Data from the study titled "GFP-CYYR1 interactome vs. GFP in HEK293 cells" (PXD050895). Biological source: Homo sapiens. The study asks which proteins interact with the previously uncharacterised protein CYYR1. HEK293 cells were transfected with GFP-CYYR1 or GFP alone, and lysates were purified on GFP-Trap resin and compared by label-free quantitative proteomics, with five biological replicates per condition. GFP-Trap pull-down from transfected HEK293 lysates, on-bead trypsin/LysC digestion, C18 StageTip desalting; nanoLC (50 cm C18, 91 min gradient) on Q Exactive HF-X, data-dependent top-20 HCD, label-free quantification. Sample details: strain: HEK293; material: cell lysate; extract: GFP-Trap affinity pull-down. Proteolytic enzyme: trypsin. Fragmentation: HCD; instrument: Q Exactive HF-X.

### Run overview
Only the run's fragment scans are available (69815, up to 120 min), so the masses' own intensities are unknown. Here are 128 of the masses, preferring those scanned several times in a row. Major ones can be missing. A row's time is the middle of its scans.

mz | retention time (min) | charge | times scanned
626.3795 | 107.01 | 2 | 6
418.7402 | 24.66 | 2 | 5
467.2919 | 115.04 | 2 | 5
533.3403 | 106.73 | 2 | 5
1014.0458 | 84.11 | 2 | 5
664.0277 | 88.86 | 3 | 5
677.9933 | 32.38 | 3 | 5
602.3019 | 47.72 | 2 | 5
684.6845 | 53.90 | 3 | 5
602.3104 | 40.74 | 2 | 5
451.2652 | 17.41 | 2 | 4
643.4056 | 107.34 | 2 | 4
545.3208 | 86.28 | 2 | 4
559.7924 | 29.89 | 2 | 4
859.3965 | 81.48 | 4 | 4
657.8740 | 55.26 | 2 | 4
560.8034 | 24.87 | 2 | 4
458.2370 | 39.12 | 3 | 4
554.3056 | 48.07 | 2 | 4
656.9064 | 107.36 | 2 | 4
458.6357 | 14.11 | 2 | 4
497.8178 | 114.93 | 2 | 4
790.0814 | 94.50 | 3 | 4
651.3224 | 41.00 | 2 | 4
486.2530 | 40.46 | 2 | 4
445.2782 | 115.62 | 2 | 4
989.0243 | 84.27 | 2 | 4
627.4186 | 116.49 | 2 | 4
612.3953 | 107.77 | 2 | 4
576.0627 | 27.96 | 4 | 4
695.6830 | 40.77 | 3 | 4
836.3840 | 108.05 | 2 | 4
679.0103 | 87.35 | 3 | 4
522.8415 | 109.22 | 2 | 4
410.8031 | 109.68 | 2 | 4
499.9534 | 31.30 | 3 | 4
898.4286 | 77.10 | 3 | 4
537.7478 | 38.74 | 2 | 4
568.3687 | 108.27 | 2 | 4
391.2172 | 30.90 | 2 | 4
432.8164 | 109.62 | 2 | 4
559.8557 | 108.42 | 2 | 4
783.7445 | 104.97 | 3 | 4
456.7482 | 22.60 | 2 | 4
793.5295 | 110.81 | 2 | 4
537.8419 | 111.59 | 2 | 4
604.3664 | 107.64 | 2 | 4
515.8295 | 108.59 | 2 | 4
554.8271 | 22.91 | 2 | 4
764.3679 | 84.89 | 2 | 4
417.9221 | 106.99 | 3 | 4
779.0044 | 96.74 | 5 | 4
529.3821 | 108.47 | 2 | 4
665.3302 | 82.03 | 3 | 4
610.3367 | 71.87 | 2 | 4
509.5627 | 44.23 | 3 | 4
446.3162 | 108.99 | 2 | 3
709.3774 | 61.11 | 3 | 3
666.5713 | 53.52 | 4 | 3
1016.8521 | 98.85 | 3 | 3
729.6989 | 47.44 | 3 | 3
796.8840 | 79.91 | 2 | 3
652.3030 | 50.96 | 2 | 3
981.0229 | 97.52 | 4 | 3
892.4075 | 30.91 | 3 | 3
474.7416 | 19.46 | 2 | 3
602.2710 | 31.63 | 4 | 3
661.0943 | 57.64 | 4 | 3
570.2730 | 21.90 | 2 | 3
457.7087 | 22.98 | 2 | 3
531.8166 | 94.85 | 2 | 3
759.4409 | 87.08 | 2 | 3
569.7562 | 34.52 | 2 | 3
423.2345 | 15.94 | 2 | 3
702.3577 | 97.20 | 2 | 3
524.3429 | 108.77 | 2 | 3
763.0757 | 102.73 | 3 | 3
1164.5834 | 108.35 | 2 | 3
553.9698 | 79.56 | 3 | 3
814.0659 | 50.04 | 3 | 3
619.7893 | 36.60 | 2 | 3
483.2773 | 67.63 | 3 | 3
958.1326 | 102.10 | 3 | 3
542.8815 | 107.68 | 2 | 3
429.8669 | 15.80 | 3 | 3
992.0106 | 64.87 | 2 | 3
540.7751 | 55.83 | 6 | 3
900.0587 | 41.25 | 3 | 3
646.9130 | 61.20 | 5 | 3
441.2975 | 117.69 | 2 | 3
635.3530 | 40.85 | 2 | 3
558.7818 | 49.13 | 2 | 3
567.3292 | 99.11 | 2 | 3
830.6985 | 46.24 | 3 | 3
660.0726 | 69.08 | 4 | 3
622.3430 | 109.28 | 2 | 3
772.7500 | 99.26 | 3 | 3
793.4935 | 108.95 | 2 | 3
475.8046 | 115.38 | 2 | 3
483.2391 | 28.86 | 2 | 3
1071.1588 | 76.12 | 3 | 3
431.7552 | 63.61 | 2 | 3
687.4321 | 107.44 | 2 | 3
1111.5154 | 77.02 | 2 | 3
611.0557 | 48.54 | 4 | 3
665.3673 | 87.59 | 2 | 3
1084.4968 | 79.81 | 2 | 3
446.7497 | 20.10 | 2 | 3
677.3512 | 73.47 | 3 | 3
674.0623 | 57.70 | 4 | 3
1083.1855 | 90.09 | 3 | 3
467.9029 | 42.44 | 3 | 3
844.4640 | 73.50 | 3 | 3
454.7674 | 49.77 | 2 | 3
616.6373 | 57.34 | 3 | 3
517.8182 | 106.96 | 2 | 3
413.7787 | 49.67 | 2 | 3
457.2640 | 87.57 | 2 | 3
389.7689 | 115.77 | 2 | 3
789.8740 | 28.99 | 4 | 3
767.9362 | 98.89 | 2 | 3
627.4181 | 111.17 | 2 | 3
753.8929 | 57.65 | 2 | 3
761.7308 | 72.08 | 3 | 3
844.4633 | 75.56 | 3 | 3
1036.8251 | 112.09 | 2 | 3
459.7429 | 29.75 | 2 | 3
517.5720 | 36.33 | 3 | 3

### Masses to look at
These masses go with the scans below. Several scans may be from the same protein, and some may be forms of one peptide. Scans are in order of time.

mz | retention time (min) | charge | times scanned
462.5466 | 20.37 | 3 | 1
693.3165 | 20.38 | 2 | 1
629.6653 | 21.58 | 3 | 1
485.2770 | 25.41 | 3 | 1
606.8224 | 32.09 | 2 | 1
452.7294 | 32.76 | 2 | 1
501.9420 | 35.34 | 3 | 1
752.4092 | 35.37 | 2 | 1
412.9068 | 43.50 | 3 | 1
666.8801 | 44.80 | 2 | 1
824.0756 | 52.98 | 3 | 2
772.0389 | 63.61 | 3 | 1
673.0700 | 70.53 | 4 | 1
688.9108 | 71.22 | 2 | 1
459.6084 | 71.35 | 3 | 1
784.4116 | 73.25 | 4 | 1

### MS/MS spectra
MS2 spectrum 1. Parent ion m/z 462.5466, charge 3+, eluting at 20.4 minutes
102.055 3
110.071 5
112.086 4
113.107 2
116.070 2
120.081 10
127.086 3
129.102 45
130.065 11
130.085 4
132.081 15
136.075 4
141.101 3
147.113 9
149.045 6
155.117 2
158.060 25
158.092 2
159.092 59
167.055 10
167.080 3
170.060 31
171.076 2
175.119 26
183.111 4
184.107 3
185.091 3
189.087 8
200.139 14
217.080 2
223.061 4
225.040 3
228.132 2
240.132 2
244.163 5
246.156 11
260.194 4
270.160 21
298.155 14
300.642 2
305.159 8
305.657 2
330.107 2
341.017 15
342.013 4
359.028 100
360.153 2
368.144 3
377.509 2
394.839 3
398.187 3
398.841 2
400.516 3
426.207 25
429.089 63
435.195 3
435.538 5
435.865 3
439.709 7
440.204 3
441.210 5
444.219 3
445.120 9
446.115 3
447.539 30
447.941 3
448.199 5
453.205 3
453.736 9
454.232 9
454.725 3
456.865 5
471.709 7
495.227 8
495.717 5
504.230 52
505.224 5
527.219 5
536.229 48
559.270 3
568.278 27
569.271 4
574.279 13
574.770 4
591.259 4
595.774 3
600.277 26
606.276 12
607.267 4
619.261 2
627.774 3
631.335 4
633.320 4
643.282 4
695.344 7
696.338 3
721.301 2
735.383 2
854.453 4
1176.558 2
Marked peaks:
Imm-E: 102.055
Imm-R-NH3: 112.086
Imm-Y: 136.075
b2²⁺: 158.092
Imm-W: 159.092
y1: 175.119
b2-NH3: 298.155
y4²⁺: 305.159
y6²⁺: 398.187
b3-H2O: 426.207
y3-H2O: 435.195
y7-CH4SO²⁺: 439.709
precursor-CH4SO³⁺: 441.210
b3: 444.219
y3: 453.205
precursor-NH3³⁺: 456.865
y7²⁺: 471.709
y8-CH4SO²⁺: 504.230
y8-H2O²⁺: 527.219
y8²⁺: 536.229
y9-CH4SO²⁺: 568.278
b4: 591.259
y9²⁺: 600.277
What it could be:
- WKEM[+15.9949]ADRYDR (confidence 99%)
Protein: CTP synthase 1 (CTPS1, P17812)

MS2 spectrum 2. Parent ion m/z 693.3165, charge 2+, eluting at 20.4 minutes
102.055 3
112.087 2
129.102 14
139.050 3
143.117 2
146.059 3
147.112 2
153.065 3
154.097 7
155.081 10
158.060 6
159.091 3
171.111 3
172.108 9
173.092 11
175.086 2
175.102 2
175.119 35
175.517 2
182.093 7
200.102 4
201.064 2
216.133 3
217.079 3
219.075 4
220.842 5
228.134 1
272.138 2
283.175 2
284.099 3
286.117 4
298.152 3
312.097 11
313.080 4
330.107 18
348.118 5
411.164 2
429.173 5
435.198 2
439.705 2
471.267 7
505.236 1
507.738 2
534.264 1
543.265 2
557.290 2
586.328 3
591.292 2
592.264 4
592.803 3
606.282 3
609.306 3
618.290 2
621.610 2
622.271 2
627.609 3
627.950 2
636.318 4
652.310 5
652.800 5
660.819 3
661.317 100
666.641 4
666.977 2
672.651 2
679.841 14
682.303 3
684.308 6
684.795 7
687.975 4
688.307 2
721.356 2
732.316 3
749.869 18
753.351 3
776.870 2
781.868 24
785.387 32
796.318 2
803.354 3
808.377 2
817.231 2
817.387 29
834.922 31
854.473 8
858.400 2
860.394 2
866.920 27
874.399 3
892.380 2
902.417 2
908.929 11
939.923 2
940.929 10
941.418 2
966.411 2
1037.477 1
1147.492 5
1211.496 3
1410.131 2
Marked peaks:
Imm-E: 102.055
Imm-R-NH3: 112.087
Imm-W: 159.091
y1: 175.119
y2-H2O: 272.138
b2-NH3: 298.152
y3-H2O: 435.198
y4-H2O: 591.292
y4: 609.306
precursor-CH4SO²⁺: 661.317
precursor-H2O²⁺: 684.308
precursor-NH3²⁺: 684.795
b9: 1211.496
What it could be:
- WKEM[+15.9949]ADRYDR (confidence 60%)
Protein: CTP synthase 1 (CTPS1, P17812), if the peptide is right

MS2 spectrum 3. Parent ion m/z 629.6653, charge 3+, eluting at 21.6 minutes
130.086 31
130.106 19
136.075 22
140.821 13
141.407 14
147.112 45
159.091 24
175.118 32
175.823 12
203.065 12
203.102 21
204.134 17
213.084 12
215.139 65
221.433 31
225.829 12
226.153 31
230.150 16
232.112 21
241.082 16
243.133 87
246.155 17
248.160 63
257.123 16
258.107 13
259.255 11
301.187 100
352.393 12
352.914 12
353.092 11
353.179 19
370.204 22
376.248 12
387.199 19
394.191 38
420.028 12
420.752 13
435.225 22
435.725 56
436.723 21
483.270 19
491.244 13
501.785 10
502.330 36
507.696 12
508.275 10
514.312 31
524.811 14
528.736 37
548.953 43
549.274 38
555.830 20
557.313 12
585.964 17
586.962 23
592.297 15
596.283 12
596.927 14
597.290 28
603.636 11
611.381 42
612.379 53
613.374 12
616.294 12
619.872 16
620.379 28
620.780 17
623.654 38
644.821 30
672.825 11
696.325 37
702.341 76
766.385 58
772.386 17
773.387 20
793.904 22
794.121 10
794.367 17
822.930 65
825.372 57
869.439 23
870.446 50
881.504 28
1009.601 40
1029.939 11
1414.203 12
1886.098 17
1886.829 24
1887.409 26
Marked peaks:
y1-NH3: 130.086
y1: 147.112
y2: 204.134
a2: 215.139
b2: 243.133
y3: 301.187
y15³⁺: 548.953
y6: 613.374
precursor-H2O³⁺: 623.654
y12²⁺: 644.821
b12-NH3²⁺: 672.825
y13²⁺: 702.341
y14²⁺: 766.385
b14²⁺: 793.904
y15²⁺: 822.930
What it could be:
- LELKDTSRSDESPKPGK (confidence 99%)
Protein: Anillin (ANLN, Q9NQW6)

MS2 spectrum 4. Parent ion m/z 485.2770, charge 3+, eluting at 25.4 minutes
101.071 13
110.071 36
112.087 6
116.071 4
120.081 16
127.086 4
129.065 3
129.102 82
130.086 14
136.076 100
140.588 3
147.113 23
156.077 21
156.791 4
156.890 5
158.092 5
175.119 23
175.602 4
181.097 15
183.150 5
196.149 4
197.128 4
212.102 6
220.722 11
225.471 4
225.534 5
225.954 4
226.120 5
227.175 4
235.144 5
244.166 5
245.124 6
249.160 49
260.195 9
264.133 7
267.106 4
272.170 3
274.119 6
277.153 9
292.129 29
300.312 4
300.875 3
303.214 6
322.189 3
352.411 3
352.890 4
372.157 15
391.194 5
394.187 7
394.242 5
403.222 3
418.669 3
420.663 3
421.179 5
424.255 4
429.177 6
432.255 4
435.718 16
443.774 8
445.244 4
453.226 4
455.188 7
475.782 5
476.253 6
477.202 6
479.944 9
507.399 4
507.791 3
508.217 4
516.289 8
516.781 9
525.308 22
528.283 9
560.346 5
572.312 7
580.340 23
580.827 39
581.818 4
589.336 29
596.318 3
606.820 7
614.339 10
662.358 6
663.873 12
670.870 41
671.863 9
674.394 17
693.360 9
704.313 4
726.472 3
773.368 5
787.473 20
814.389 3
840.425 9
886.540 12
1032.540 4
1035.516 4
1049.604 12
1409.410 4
Marked peaks:
Imm-Q: 101.071
Imm-R-NH3: 112.087
y1-H2O: 129.102
y1-NH3: 130.086
Imm-Y: 136.076
y1: 147.113
a2: 249.160
int(YQ-CO): 264.133
y4-NH3²⁺: 272.170
b2: 277.153
int(YQ): 292.129
y2: 303.214
int(QYV): 391.194
y6²⁺: 394.242
y3: 432.255
y7²⁺: 443.774
int(YQY): 455.188
y8²⁺: 525.308
y4: 560.346
y9-H2O²⁺: 580.340
y9-NH3²⁺: 580.827
y9²⁺: 589.336
y10-NH3²⁺: 662.358
y10²⁺: 670.870
y5: 674.394
y6: 787.473
y7: 886.540
y8: 1049.604
What it could be:
- IYQYVINKERK (confidence 99%)
Protein: CTP synthase 1 (CTPS1, P17812)

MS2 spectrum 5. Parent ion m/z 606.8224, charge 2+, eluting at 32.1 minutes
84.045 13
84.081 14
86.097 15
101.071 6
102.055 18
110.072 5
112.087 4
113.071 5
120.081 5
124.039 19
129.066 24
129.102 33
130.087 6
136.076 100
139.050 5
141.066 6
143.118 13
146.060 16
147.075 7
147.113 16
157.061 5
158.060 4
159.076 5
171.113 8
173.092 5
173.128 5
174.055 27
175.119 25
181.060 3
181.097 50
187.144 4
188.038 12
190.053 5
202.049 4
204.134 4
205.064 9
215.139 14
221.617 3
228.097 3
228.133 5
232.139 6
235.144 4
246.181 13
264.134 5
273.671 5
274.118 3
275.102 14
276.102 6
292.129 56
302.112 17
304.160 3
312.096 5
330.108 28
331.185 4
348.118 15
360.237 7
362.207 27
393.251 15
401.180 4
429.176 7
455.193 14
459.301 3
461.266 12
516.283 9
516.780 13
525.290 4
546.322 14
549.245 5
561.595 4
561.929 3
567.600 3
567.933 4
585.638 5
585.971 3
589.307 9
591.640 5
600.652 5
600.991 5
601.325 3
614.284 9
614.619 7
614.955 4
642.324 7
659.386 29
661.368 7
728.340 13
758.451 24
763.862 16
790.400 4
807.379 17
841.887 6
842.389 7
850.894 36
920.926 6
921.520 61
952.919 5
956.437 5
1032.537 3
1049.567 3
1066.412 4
Marked peaks:
Imm-E-H2O: 84.045
Imm-K-NH3: 84.081
Imm-L/I: 86.097
Imm-Q: 101.071
Imm-E: 102.055
Imm-R-NH3: 112.087
Imm-Y: 136.076
y1: 175.119
a2: 264.134
b2-H2O: 274.118
b2-NH3: 275.102
b2: 292.129
y2: 304.160
b3: 455.193
y7²⁺: 461.266
y8-H2O²⁺: 516.283
y8-NH3²⁺: 516.780
y8²⁺: 525.290
y5: 659.386
y6: 758.451
y7: 921.520
y8-NH3: 1032.537
y8: 1049.567
What it could be:
- YQYVINKER (confidence 99%)
Protein: CTP synthase 1 (CTPS1, P17812)

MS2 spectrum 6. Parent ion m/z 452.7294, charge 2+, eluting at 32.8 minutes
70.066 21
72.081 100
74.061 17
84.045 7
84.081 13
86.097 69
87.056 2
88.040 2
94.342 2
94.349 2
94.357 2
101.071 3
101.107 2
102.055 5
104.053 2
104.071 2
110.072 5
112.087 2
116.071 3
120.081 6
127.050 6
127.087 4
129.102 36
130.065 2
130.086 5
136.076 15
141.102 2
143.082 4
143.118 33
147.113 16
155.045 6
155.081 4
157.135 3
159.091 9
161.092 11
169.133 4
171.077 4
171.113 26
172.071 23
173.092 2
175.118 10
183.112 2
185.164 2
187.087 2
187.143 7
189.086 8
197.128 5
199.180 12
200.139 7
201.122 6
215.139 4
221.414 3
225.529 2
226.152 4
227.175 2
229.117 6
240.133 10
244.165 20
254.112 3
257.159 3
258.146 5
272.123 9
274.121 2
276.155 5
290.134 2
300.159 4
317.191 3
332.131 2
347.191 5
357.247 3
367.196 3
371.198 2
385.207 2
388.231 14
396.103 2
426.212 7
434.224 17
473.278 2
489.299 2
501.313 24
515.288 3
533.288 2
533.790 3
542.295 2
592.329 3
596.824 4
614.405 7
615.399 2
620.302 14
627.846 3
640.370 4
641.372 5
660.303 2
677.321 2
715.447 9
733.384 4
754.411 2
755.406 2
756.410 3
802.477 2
Marked peaks:
Imm-E-H2O: 84.045
Imm-K-NH3: 84.081
Imm-L/I: 86.097
Imm-N: 87.056
Imm-K: 101.107
Imm-E: 102.055
y1-H2O: 129.102
y1-NH3: 130.086
y1: 147.113
b2-NH3: 155.045
Imm-W: 159.091
b2: 172.071
a3: 257.159
y2-H2O: 258.146
y2: 276.155
y3: 347.191
y6²⁺: 367.196
y4: 434.224
y5: 620.302
y6: 733.384
What it could be:
- GNIWSAEK (confidence 99%)
Protein: Anillin (ANLN, Q9NQW6)

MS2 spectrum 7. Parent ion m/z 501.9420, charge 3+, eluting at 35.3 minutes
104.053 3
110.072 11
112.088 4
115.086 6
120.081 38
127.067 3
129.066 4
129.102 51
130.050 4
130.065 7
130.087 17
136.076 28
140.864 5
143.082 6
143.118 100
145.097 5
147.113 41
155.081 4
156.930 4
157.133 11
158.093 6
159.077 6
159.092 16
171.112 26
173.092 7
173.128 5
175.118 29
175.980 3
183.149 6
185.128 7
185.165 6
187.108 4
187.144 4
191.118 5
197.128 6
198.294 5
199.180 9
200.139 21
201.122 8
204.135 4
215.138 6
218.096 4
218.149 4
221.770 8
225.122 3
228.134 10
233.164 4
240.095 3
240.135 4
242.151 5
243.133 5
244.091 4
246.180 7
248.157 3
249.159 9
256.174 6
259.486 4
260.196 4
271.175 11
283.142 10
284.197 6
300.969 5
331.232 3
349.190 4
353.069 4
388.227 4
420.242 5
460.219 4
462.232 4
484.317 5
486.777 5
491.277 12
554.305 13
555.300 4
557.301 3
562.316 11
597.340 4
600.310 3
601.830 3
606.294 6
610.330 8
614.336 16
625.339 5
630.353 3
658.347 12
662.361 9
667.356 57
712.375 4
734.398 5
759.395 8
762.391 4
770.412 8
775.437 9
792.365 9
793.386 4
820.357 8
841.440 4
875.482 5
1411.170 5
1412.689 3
Marked peaks:
Imm-R-NH3: 112.088
y1-H2O: 129.102
y1-NH3: 130.087
a2: 143.118
y1: 147.113
b2: 171.112
y2: 246.180
y4: 420.242
y5: 491.277
y6: 562.316
y12-NH3²⁺: 601.830
y12²⁺: 610.330
y13-H2O²⁺: 658.347
y13²⁺: 667.356
y8: 734.398
b7: 770.412
b8: 841.440
What it could be:
- GLNSRLEATAASSVK (confidence 99%)
Protein: Anillin (ANLN, Q9NQW6)

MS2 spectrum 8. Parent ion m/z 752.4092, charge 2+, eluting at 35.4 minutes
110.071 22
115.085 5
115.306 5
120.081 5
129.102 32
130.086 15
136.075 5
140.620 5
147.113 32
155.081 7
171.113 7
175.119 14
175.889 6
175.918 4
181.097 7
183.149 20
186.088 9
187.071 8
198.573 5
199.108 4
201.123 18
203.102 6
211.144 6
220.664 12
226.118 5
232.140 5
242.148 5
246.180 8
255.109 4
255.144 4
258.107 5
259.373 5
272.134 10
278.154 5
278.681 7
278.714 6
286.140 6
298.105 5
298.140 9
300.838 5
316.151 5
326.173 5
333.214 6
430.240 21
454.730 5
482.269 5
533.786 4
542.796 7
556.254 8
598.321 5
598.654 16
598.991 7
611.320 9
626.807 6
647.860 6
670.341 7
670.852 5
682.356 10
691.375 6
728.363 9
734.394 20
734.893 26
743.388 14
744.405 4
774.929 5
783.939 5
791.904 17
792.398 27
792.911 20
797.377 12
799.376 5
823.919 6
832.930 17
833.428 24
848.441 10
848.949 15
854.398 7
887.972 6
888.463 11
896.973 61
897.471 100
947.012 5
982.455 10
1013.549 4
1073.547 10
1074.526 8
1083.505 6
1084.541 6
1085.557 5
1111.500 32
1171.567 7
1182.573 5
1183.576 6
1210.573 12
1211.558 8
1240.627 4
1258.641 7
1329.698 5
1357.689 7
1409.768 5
Same neutral mass as scan 7, in a different charge state and at about the same time. Shared peaks include scan 7's b2, y1, y2 and y8.
Marked peaks:
y1-H2O: 129.102
y1-NH3: 130.086
y1: 147.113
b2: 171.113
y2: 246.180
y3: 333.214
b11-H2O²⁺: 533.786
b11²⁺: 542.796
b14-H2O²⁺: 670.341
b14-NH3²⁺: 670.852
y8: 734.394
b10: 1013.549
b13-H2O: 1240.627
b13: 1258.641
b14: 1357.689
What it could be:
- GLNSRLEATAASSVK (confidence 90%)
Protein: Anillin (ANLN, Q9NQW6)

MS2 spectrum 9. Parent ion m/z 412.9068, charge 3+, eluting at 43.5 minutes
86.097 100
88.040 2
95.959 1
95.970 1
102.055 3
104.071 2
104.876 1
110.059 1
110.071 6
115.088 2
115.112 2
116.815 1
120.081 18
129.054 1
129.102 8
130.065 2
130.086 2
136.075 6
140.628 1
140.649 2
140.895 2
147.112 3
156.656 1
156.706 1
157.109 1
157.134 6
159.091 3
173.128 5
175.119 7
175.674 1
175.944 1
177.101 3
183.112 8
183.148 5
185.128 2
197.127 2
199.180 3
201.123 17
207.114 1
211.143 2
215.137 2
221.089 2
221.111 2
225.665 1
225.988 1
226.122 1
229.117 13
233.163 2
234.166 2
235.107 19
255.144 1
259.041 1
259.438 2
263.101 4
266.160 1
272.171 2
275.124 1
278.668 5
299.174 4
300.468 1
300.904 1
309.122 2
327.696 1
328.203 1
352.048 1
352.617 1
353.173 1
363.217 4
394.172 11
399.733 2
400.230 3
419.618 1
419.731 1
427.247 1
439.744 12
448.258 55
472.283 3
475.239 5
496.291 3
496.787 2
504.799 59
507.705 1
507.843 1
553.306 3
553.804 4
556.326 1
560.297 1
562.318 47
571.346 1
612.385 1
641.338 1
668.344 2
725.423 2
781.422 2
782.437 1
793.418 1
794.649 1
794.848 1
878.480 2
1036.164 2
Marked peaks:
Imm-L/I: 86.097
Imm-D: 88.040
Imm-E: 102.055
y1-H2O: 157.109
y1: 175.119
int(LP-CO): 183.148
a2: 201.123
int(LP): 211.143
b2: 229.117
y2-NH3: 255.144
y2: 272.171
y4²⁺: 278.668
y7³⁺: 299.174
y6²⁺: 399.733
y3: 400.230
y7-NH3²⁺: 439.744
y7²⁺: 448.258
y8-NH3²⁺: 496.291
y8²⁺: 504.799
y9-H2O²⁺: 553.306
y9-NH3²⁺: 553.804
y4: 556.326
y9²⁺: 562.318
y5-NH3: 668.344
y6-NH3: 781.422
y7-NH3: 878.480
What it could be:
- LDLPIERQPR (confidence 99%)
Protein: CTP synthase 1 (CTPS1, P17812)

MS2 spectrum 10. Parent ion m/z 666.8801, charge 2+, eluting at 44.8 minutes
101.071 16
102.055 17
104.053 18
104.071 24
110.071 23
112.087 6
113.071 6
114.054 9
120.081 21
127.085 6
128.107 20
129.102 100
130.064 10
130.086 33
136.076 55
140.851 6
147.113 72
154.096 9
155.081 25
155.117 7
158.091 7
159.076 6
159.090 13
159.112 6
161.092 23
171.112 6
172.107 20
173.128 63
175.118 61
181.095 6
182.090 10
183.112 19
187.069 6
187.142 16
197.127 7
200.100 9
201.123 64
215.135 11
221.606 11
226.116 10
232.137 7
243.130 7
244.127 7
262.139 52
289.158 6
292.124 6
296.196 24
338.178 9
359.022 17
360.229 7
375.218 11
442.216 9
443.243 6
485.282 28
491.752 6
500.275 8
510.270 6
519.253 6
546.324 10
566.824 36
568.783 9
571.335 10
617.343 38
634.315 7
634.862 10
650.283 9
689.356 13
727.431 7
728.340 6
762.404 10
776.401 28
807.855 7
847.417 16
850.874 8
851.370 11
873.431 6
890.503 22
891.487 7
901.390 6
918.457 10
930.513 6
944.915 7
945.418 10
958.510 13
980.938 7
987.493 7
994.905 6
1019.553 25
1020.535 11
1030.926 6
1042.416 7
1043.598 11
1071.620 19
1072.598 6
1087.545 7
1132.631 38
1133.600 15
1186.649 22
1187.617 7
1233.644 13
Marked peaks:
Imm-E: 102.055
Imm-R-NH3: 112.087
y1-H2O: 129.102
y1-NH3: 130.086
Imm-Y: 136.076
y1: 147.113
a2: 173.128
b2-H2O: 183.112
b2: 201.123
y2-H2O: 244.127
y2: 262.139
b3-H2O: 296.196
y3: 375.218
b4: 443.243
y8²⁺: 510.270
y9²⁺: 566.824
y5: 571.335
y10²⁺: 617.343
b6: 762.404
y7: 890.503
y8: 1019.553
b9: 1071.620
y9: 1132.631
b10: 1186.649
What it could be:
- VTLEYRPVIDK (confidence 99%)
Protein: Succinate dehydrogenase [ubiquinone] flavoprotein subunit, mitochondrial (SDHA, P31040)

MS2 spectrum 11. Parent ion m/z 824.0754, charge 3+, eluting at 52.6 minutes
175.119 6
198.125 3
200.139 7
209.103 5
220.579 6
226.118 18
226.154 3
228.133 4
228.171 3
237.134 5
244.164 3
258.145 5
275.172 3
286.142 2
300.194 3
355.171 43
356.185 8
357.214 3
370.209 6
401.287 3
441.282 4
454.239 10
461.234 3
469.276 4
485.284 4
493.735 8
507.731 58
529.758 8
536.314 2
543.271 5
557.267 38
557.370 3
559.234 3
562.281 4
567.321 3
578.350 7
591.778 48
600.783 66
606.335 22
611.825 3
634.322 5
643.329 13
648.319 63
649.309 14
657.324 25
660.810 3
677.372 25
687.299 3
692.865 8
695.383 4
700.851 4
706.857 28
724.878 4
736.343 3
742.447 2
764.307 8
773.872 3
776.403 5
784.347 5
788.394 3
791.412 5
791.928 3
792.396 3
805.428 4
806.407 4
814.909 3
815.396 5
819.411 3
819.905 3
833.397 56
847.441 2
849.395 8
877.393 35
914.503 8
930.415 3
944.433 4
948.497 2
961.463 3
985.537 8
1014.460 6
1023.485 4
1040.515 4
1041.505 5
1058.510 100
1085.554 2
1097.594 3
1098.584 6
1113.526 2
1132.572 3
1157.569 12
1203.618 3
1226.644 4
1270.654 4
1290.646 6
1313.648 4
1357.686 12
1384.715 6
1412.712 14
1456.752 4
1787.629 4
Marked peaks:
int(PQ-CO): 198.125
int(NI-CO): 200.139
int(PQ): 226.118
int(NI): 228.133
int(HV): 237.134
y2-NH3: 258.145
y2: 275.172
y4: 461.234
b8²⁺: 507.731
y10²⁺: 529.758
b9²⁺: 557.267
int(PSSTGE): 559.234
y5: 562.281
b10-H2O²⁺: 591.778
b10²⁺: 600.783
b11-H2O²⁺: 648.319
y6: 649.309
b11²⁺: 657.324
b12²⁺: 706.857
y7: 736.343
b6: 764.307
y15-H2O²⁺: 788.394
y8-H2O: 815.396
b14²⁺: 819.411
b14²⁺ iso1: 819.905
y8: 833.397
a7: 849.395
b7: 877.393
y9-NH3: 944.433
y9: 961.463
b8: 1014.460
y10-H2O: 1040.515
y10-NH3: 1041.505
y10: 1058.510
b9: 1113.526
y11: 1157.569
y12: 1270.654
b11: 1313.648
y13: 1357.686
a12: 1384.715
b12: 1412.712
y14: 1456.752
What it could be:
- RENFCNIHVSLVPQPSSTGEQK (confidence 99%)
Protein: CTP synthase 1 (CTPS1, P17812)

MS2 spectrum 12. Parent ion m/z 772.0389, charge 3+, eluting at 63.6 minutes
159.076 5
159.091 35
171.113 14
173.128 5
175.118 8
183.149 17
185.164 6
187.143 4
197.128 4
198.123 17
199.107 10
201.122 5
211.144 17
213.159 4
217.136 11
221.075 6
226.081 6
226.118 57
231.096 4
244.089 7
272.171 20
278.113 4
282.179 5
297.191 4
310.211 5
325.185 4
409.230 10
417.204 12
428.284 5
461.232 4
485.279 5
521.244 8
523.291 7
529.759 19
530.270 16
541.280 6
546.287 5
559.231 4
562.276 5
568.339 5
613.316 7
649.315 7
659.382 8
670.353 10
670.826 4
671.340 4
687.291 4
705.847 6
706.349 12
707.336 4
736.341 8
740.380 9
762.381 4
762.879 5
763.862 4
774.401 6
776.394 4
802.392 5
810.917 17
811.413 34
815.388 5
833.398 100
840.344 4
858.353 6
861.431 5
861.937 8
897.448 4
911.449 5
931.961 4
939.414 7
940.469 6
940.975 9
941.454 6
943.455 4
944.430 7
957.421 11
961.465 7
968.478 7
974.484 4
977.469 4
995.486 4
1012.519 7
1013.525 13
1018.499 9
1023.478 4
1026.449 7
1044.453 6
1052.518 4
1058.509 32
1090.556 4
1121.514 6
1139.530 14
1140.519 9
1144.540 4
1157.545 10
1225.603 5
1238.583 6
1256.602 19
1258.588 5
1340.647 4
Against scan 11, this peptide measures about 156.11 Da lighter. Recurring here: scan 11's y4, y5, y6, y7, y8, y9, y10 and y10²⁺. Moved by the same mass: that scan's b8 to 858.353 (b7 here), b9 to 957.421 (b8 here), b11 to 1157.545 (b10 here), b12 to 1256.602 (b11 here).
Marked peaks:
b2-H2O: 226.081
b2: 244.089
int(LVP): 310.211
int(VPQ): 325.185
y8²⁺: 417.204
y4: 461.232
y10-NH3²⁺: 521.244
y10²⁺: 529.759
int(PSSTGE): 559.231
y5: 562.276
y6: 649.315
y13-H2O²⁺: 670.353
y13-NH3²⁺: 670.826
y7: 736.341
y8-H2O: 815.388
y8: 833.398
b7-H2O: 840.344
b7: 858.353
b8-H2O: 939.414
y9-H2O: 943.455
y9-NH3: 944.430
b8: 957.421
y9: 961.465
b9-H2O: 1026.449
b9: 1044.453
y10: 1058.509
b10-H2O: 1139.530
b10-NH3: 1140.519
b10: 1157.545
b11-H2O: 1238.583
b11: 1256.602
y13-NH3: 1340.647
What it could be:
- ENFCNIHVSLVPQPSSTGEQK (confidence 99%)
Protein: CTP synthase 1 (CTPS1, P17812)

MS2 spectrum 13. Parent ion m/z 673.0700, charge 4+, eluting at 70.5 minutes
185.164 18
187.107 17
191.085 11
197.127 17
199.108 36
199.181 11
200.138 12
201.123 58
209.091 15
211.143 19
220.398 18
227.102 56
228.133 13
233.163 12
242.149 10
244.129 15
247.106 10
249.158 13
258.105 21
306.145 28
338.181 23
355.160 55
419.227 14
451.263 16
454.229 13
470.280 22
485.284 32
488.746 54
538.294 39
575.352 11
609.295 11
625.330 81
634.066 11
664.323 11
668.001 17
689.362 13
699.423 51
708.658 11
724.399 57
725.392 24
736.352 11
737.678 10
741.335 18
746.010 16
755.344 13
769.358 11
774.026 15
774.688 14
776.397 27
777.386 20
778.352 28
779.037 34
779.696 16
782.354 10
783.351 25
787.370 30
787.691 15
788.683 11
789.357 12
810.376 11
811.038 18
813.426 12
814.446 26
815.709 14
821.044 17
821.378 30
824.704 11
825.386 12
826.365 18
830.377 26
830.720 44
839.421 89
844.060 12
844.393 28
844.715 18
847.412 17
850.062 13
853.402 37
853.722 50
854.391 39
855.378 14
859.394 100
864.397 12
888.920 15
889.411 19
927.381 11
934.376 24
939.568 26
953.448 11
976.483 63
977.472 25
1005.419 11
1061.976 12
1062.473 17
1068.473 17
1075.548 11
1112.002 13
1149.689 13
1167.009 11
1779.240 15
Marked peaks:
b2: 201.123
y2: 338.181
int(PEQ): 355.160
y3: 451.263
int(PEQV): 454.229
y8²⁺: 488.746
y4: 538.294
y5: 625.330
y6: 724.399
y21³⁺: 830.377
y7: 839.421
y22³⁺: 859.394
b8-H2O: 927.381
y8: 976.483
y9: 1075.548
What it could be:
- ISM[+15.9949]FCHVE[-18.0106]PEQVICVHDVSSIYR (confidence 25%)
- IS[-18.0106]M[+15.9949]FCHVEPEQVICVHDVSSIYR (confidence 5%)
The fragments leave the site open.
Protein: CTP synthase 1 (CTPS1, P17812), if the peptide is right

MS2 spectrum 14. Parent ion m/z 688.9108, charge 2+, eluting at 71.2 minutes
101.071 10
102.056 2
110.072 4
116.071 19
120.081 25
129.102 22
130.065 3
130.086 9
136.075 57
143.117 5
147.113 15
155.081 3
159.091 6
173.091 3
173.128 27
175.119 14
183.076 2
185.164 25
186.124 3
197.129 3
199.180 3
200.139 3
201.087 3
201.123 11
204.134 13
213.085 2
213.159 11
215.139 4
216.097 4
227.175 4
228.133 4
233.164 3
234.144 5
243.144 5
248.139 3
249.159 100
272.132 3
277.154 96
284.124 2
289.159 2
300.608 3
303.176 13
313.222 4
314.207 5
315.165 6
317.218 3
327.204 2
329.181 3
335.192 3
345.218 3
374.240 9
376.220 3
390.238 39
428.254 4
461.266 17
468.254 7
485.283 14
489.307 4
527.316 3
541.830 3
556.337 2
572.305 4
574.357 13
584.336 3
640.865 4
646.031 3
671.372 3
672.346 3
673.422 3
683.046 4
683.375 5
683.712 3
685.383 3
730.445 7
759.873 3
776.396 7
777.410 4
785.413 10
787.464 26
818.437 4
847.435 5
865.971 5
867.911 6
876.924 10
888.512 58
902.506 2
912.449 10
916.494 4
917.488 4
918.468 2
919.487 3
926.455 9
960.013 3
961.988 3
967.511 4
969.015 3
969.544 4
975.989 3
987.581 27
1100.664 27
Marked peaks:
y1-H2O: 129.102
y1-NH3: 130.086
Imm-Y: 136.075
y1: 147.113
int(VT-CO): 173.128
int(LV-CO): 185.164
y2-H2O: 186.124
int(IL-CO): 199.180
int(VT): 201.123
y2: 204.134
int(LV): 213.159
int(TGG): 216.097
int(IL): 227.175
int(GIG): 228.133
a2: 249.159
b2: 277.154
int(LVT): 314.207
int(VTGG): 315.165
y3: 317.218
int(GGVI): 327.204
y4: 374.240
b3: 390.238
y5: 461.266
b4: 489.307
y12-H2O²⁺: 541.830
y6: 574.357
y7: 673.422
y8: 730.445
y9: 787.464
y10: 888.512
y11: 987.581
y12: 1100.664
What it could be:
- YILVTGGVISGIGK (confidence 99%)
Protein: CTP synthase 1 (CTPS1, P17812) (or a close relative)

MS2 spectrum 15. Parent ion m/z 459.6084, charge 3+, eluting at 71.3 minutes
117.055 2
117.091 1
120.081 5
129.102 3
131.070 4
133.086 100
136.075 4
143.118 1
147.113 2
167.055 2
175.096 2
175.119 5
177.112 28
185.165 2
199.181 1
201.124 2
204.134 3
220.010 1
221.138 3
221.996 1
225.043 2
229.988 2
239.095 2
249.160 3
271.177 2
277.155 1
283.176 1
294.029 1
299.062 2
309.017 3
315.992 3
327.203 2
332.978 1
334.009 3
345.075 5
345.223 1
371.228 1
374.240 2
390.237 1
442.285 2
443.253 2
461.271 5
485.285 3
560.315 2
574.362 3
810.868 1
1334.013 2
The same neutral mass as scan 14, at another charge and at about the same time. Shared peaks include scan 14's b2, b3, y1, y2, y4, y5 and y6.
Marked peaks:
y1-H2O: 129.102
Imm-Y: 136.075
y1: 147.113
y2: 204.134
a2: 249.160
b2: 277.155
y4: 374.240
b3: 390.237
y5: 461.271
y11-H2O²⁺: 485.285
y6: 574.362
What it could be:
- YILVTGGVISGIGK (confidence 90%)
Protein: CTP synthase 1 (CTPS1, P17812) (or a close relative)

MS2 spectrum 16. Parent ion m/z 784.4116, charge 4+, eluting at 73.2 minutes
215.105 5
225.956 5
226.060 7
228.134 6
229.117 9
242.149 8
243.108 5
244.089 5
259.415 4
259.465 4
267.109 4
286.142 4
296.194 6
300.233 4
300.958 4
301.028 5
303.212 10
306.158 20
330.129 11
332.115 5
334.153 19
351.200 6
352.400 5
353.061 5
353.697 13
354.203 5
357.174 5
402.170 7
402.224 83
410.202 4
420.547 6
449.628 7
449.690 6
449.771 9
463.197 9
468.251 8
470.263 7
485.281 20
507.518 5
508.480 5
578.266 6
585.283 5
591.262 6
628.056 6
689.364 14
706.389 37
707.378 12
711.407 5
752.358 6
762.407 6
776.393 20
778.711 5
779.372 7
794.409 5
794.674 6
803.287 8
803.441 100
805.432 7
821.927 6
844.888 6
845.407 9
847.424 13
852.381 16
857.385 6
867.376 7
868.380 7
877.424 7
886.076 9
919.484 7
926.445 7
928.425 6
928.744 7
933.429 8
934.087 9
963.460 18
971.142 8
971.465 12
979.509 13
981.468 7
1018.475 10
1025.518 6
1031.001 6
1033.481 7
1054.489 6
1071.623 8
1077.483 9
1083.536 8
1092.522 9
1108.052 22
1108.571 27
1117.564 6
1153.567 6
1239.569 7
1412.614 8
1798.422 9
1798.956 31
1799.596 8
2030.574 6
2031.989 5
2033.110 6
Marked peaks:
b3-H2O: 296.194
y6²⁺: 353.697
int(LNE): 357.174
y7²⁺: 402.224
y6-NH3: 689.364
y6: 706.389
b6: 762.407
y7: 803.441
b17²⁺: 979.509
b18²⁺: 1031.001
b9: 1071.623
b20-H2O²⁺: 1108.052
What it could be:
- VTLEYRPVIDKTLNEADCATVPPAIRSY (confidence 60%)
Protein: Succinate dehydrogenase [ubiquinone] flavoprotein subunit, mitochondrial (SDHA, P31040), if the peptide is right

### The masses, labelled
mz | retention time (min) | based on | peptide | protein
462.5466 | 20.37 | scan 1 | WKEM[+15.9949]ADRYDR | CTPS1
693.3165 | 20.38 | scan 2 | WKEM[+15.9949]ADRYDR (uncertain) | CTPS1, if the peptide is right
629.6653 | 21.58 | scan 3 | LELKDTSRSDESPKPGK | ANLN
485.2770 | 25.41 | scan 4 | IYQYVINKERK | CTPS1
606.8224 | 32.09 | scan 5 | YQYVINKER | CTPS1
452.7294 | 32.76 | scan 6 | GNIWSAEK | ANLN
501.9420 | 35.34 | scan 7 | GLNSRLEATAASSVK | ANLN
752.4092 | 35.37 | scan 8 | GLNSRLEATAASSVK | ANLN
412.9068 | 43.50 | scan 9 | LDLPIERQPR | CTPS1
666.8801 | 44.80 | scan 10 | VTLEYRPVIDK | SDHA
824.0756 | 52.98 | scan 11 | RENFCNIHVSLVPQPSSTGEQK | CTPS1
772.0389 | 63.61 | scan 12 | ENFCNIHVSLVPQPSSTGEQK | CTPS1
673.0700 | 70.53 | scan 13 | ISM[+15.9949]FCHVE[-18.0106]PEQVICVHDVSSIYR (only a guess) | CTPS1, if the peptide is right
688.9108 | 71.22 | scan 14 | YILVTGGVISGIGK | CTPS1 (or a close relative)
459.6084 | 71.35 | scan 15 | YILVTGGVISGIGK | CTPS1 (or a close relative)
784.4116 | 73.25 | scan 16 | VTLEYRPVIDKTLNEADCATVPPAIRSY (uncertain) | SDHA, if the peptide is right

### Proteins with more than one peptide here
- Scans 1, 4, 5, 9, 11, 12, 14 and 15: 7 peptides of CTP synthase 1 (CTPS1, P17812). These scans cover residues 3-16, 93-103, 172-193, 270-279 and 285-294 of its 591 residues. 1 of the peptides could also come from a close relative. Scans 2 and 13 may belong here too.
- Scans 3, 6, 7 and 8: 3 peptides of Anillin (ANLN, Q9NQW6). These scans cover residues 129-143, 445-452 and 631-647 of its 1124 residues.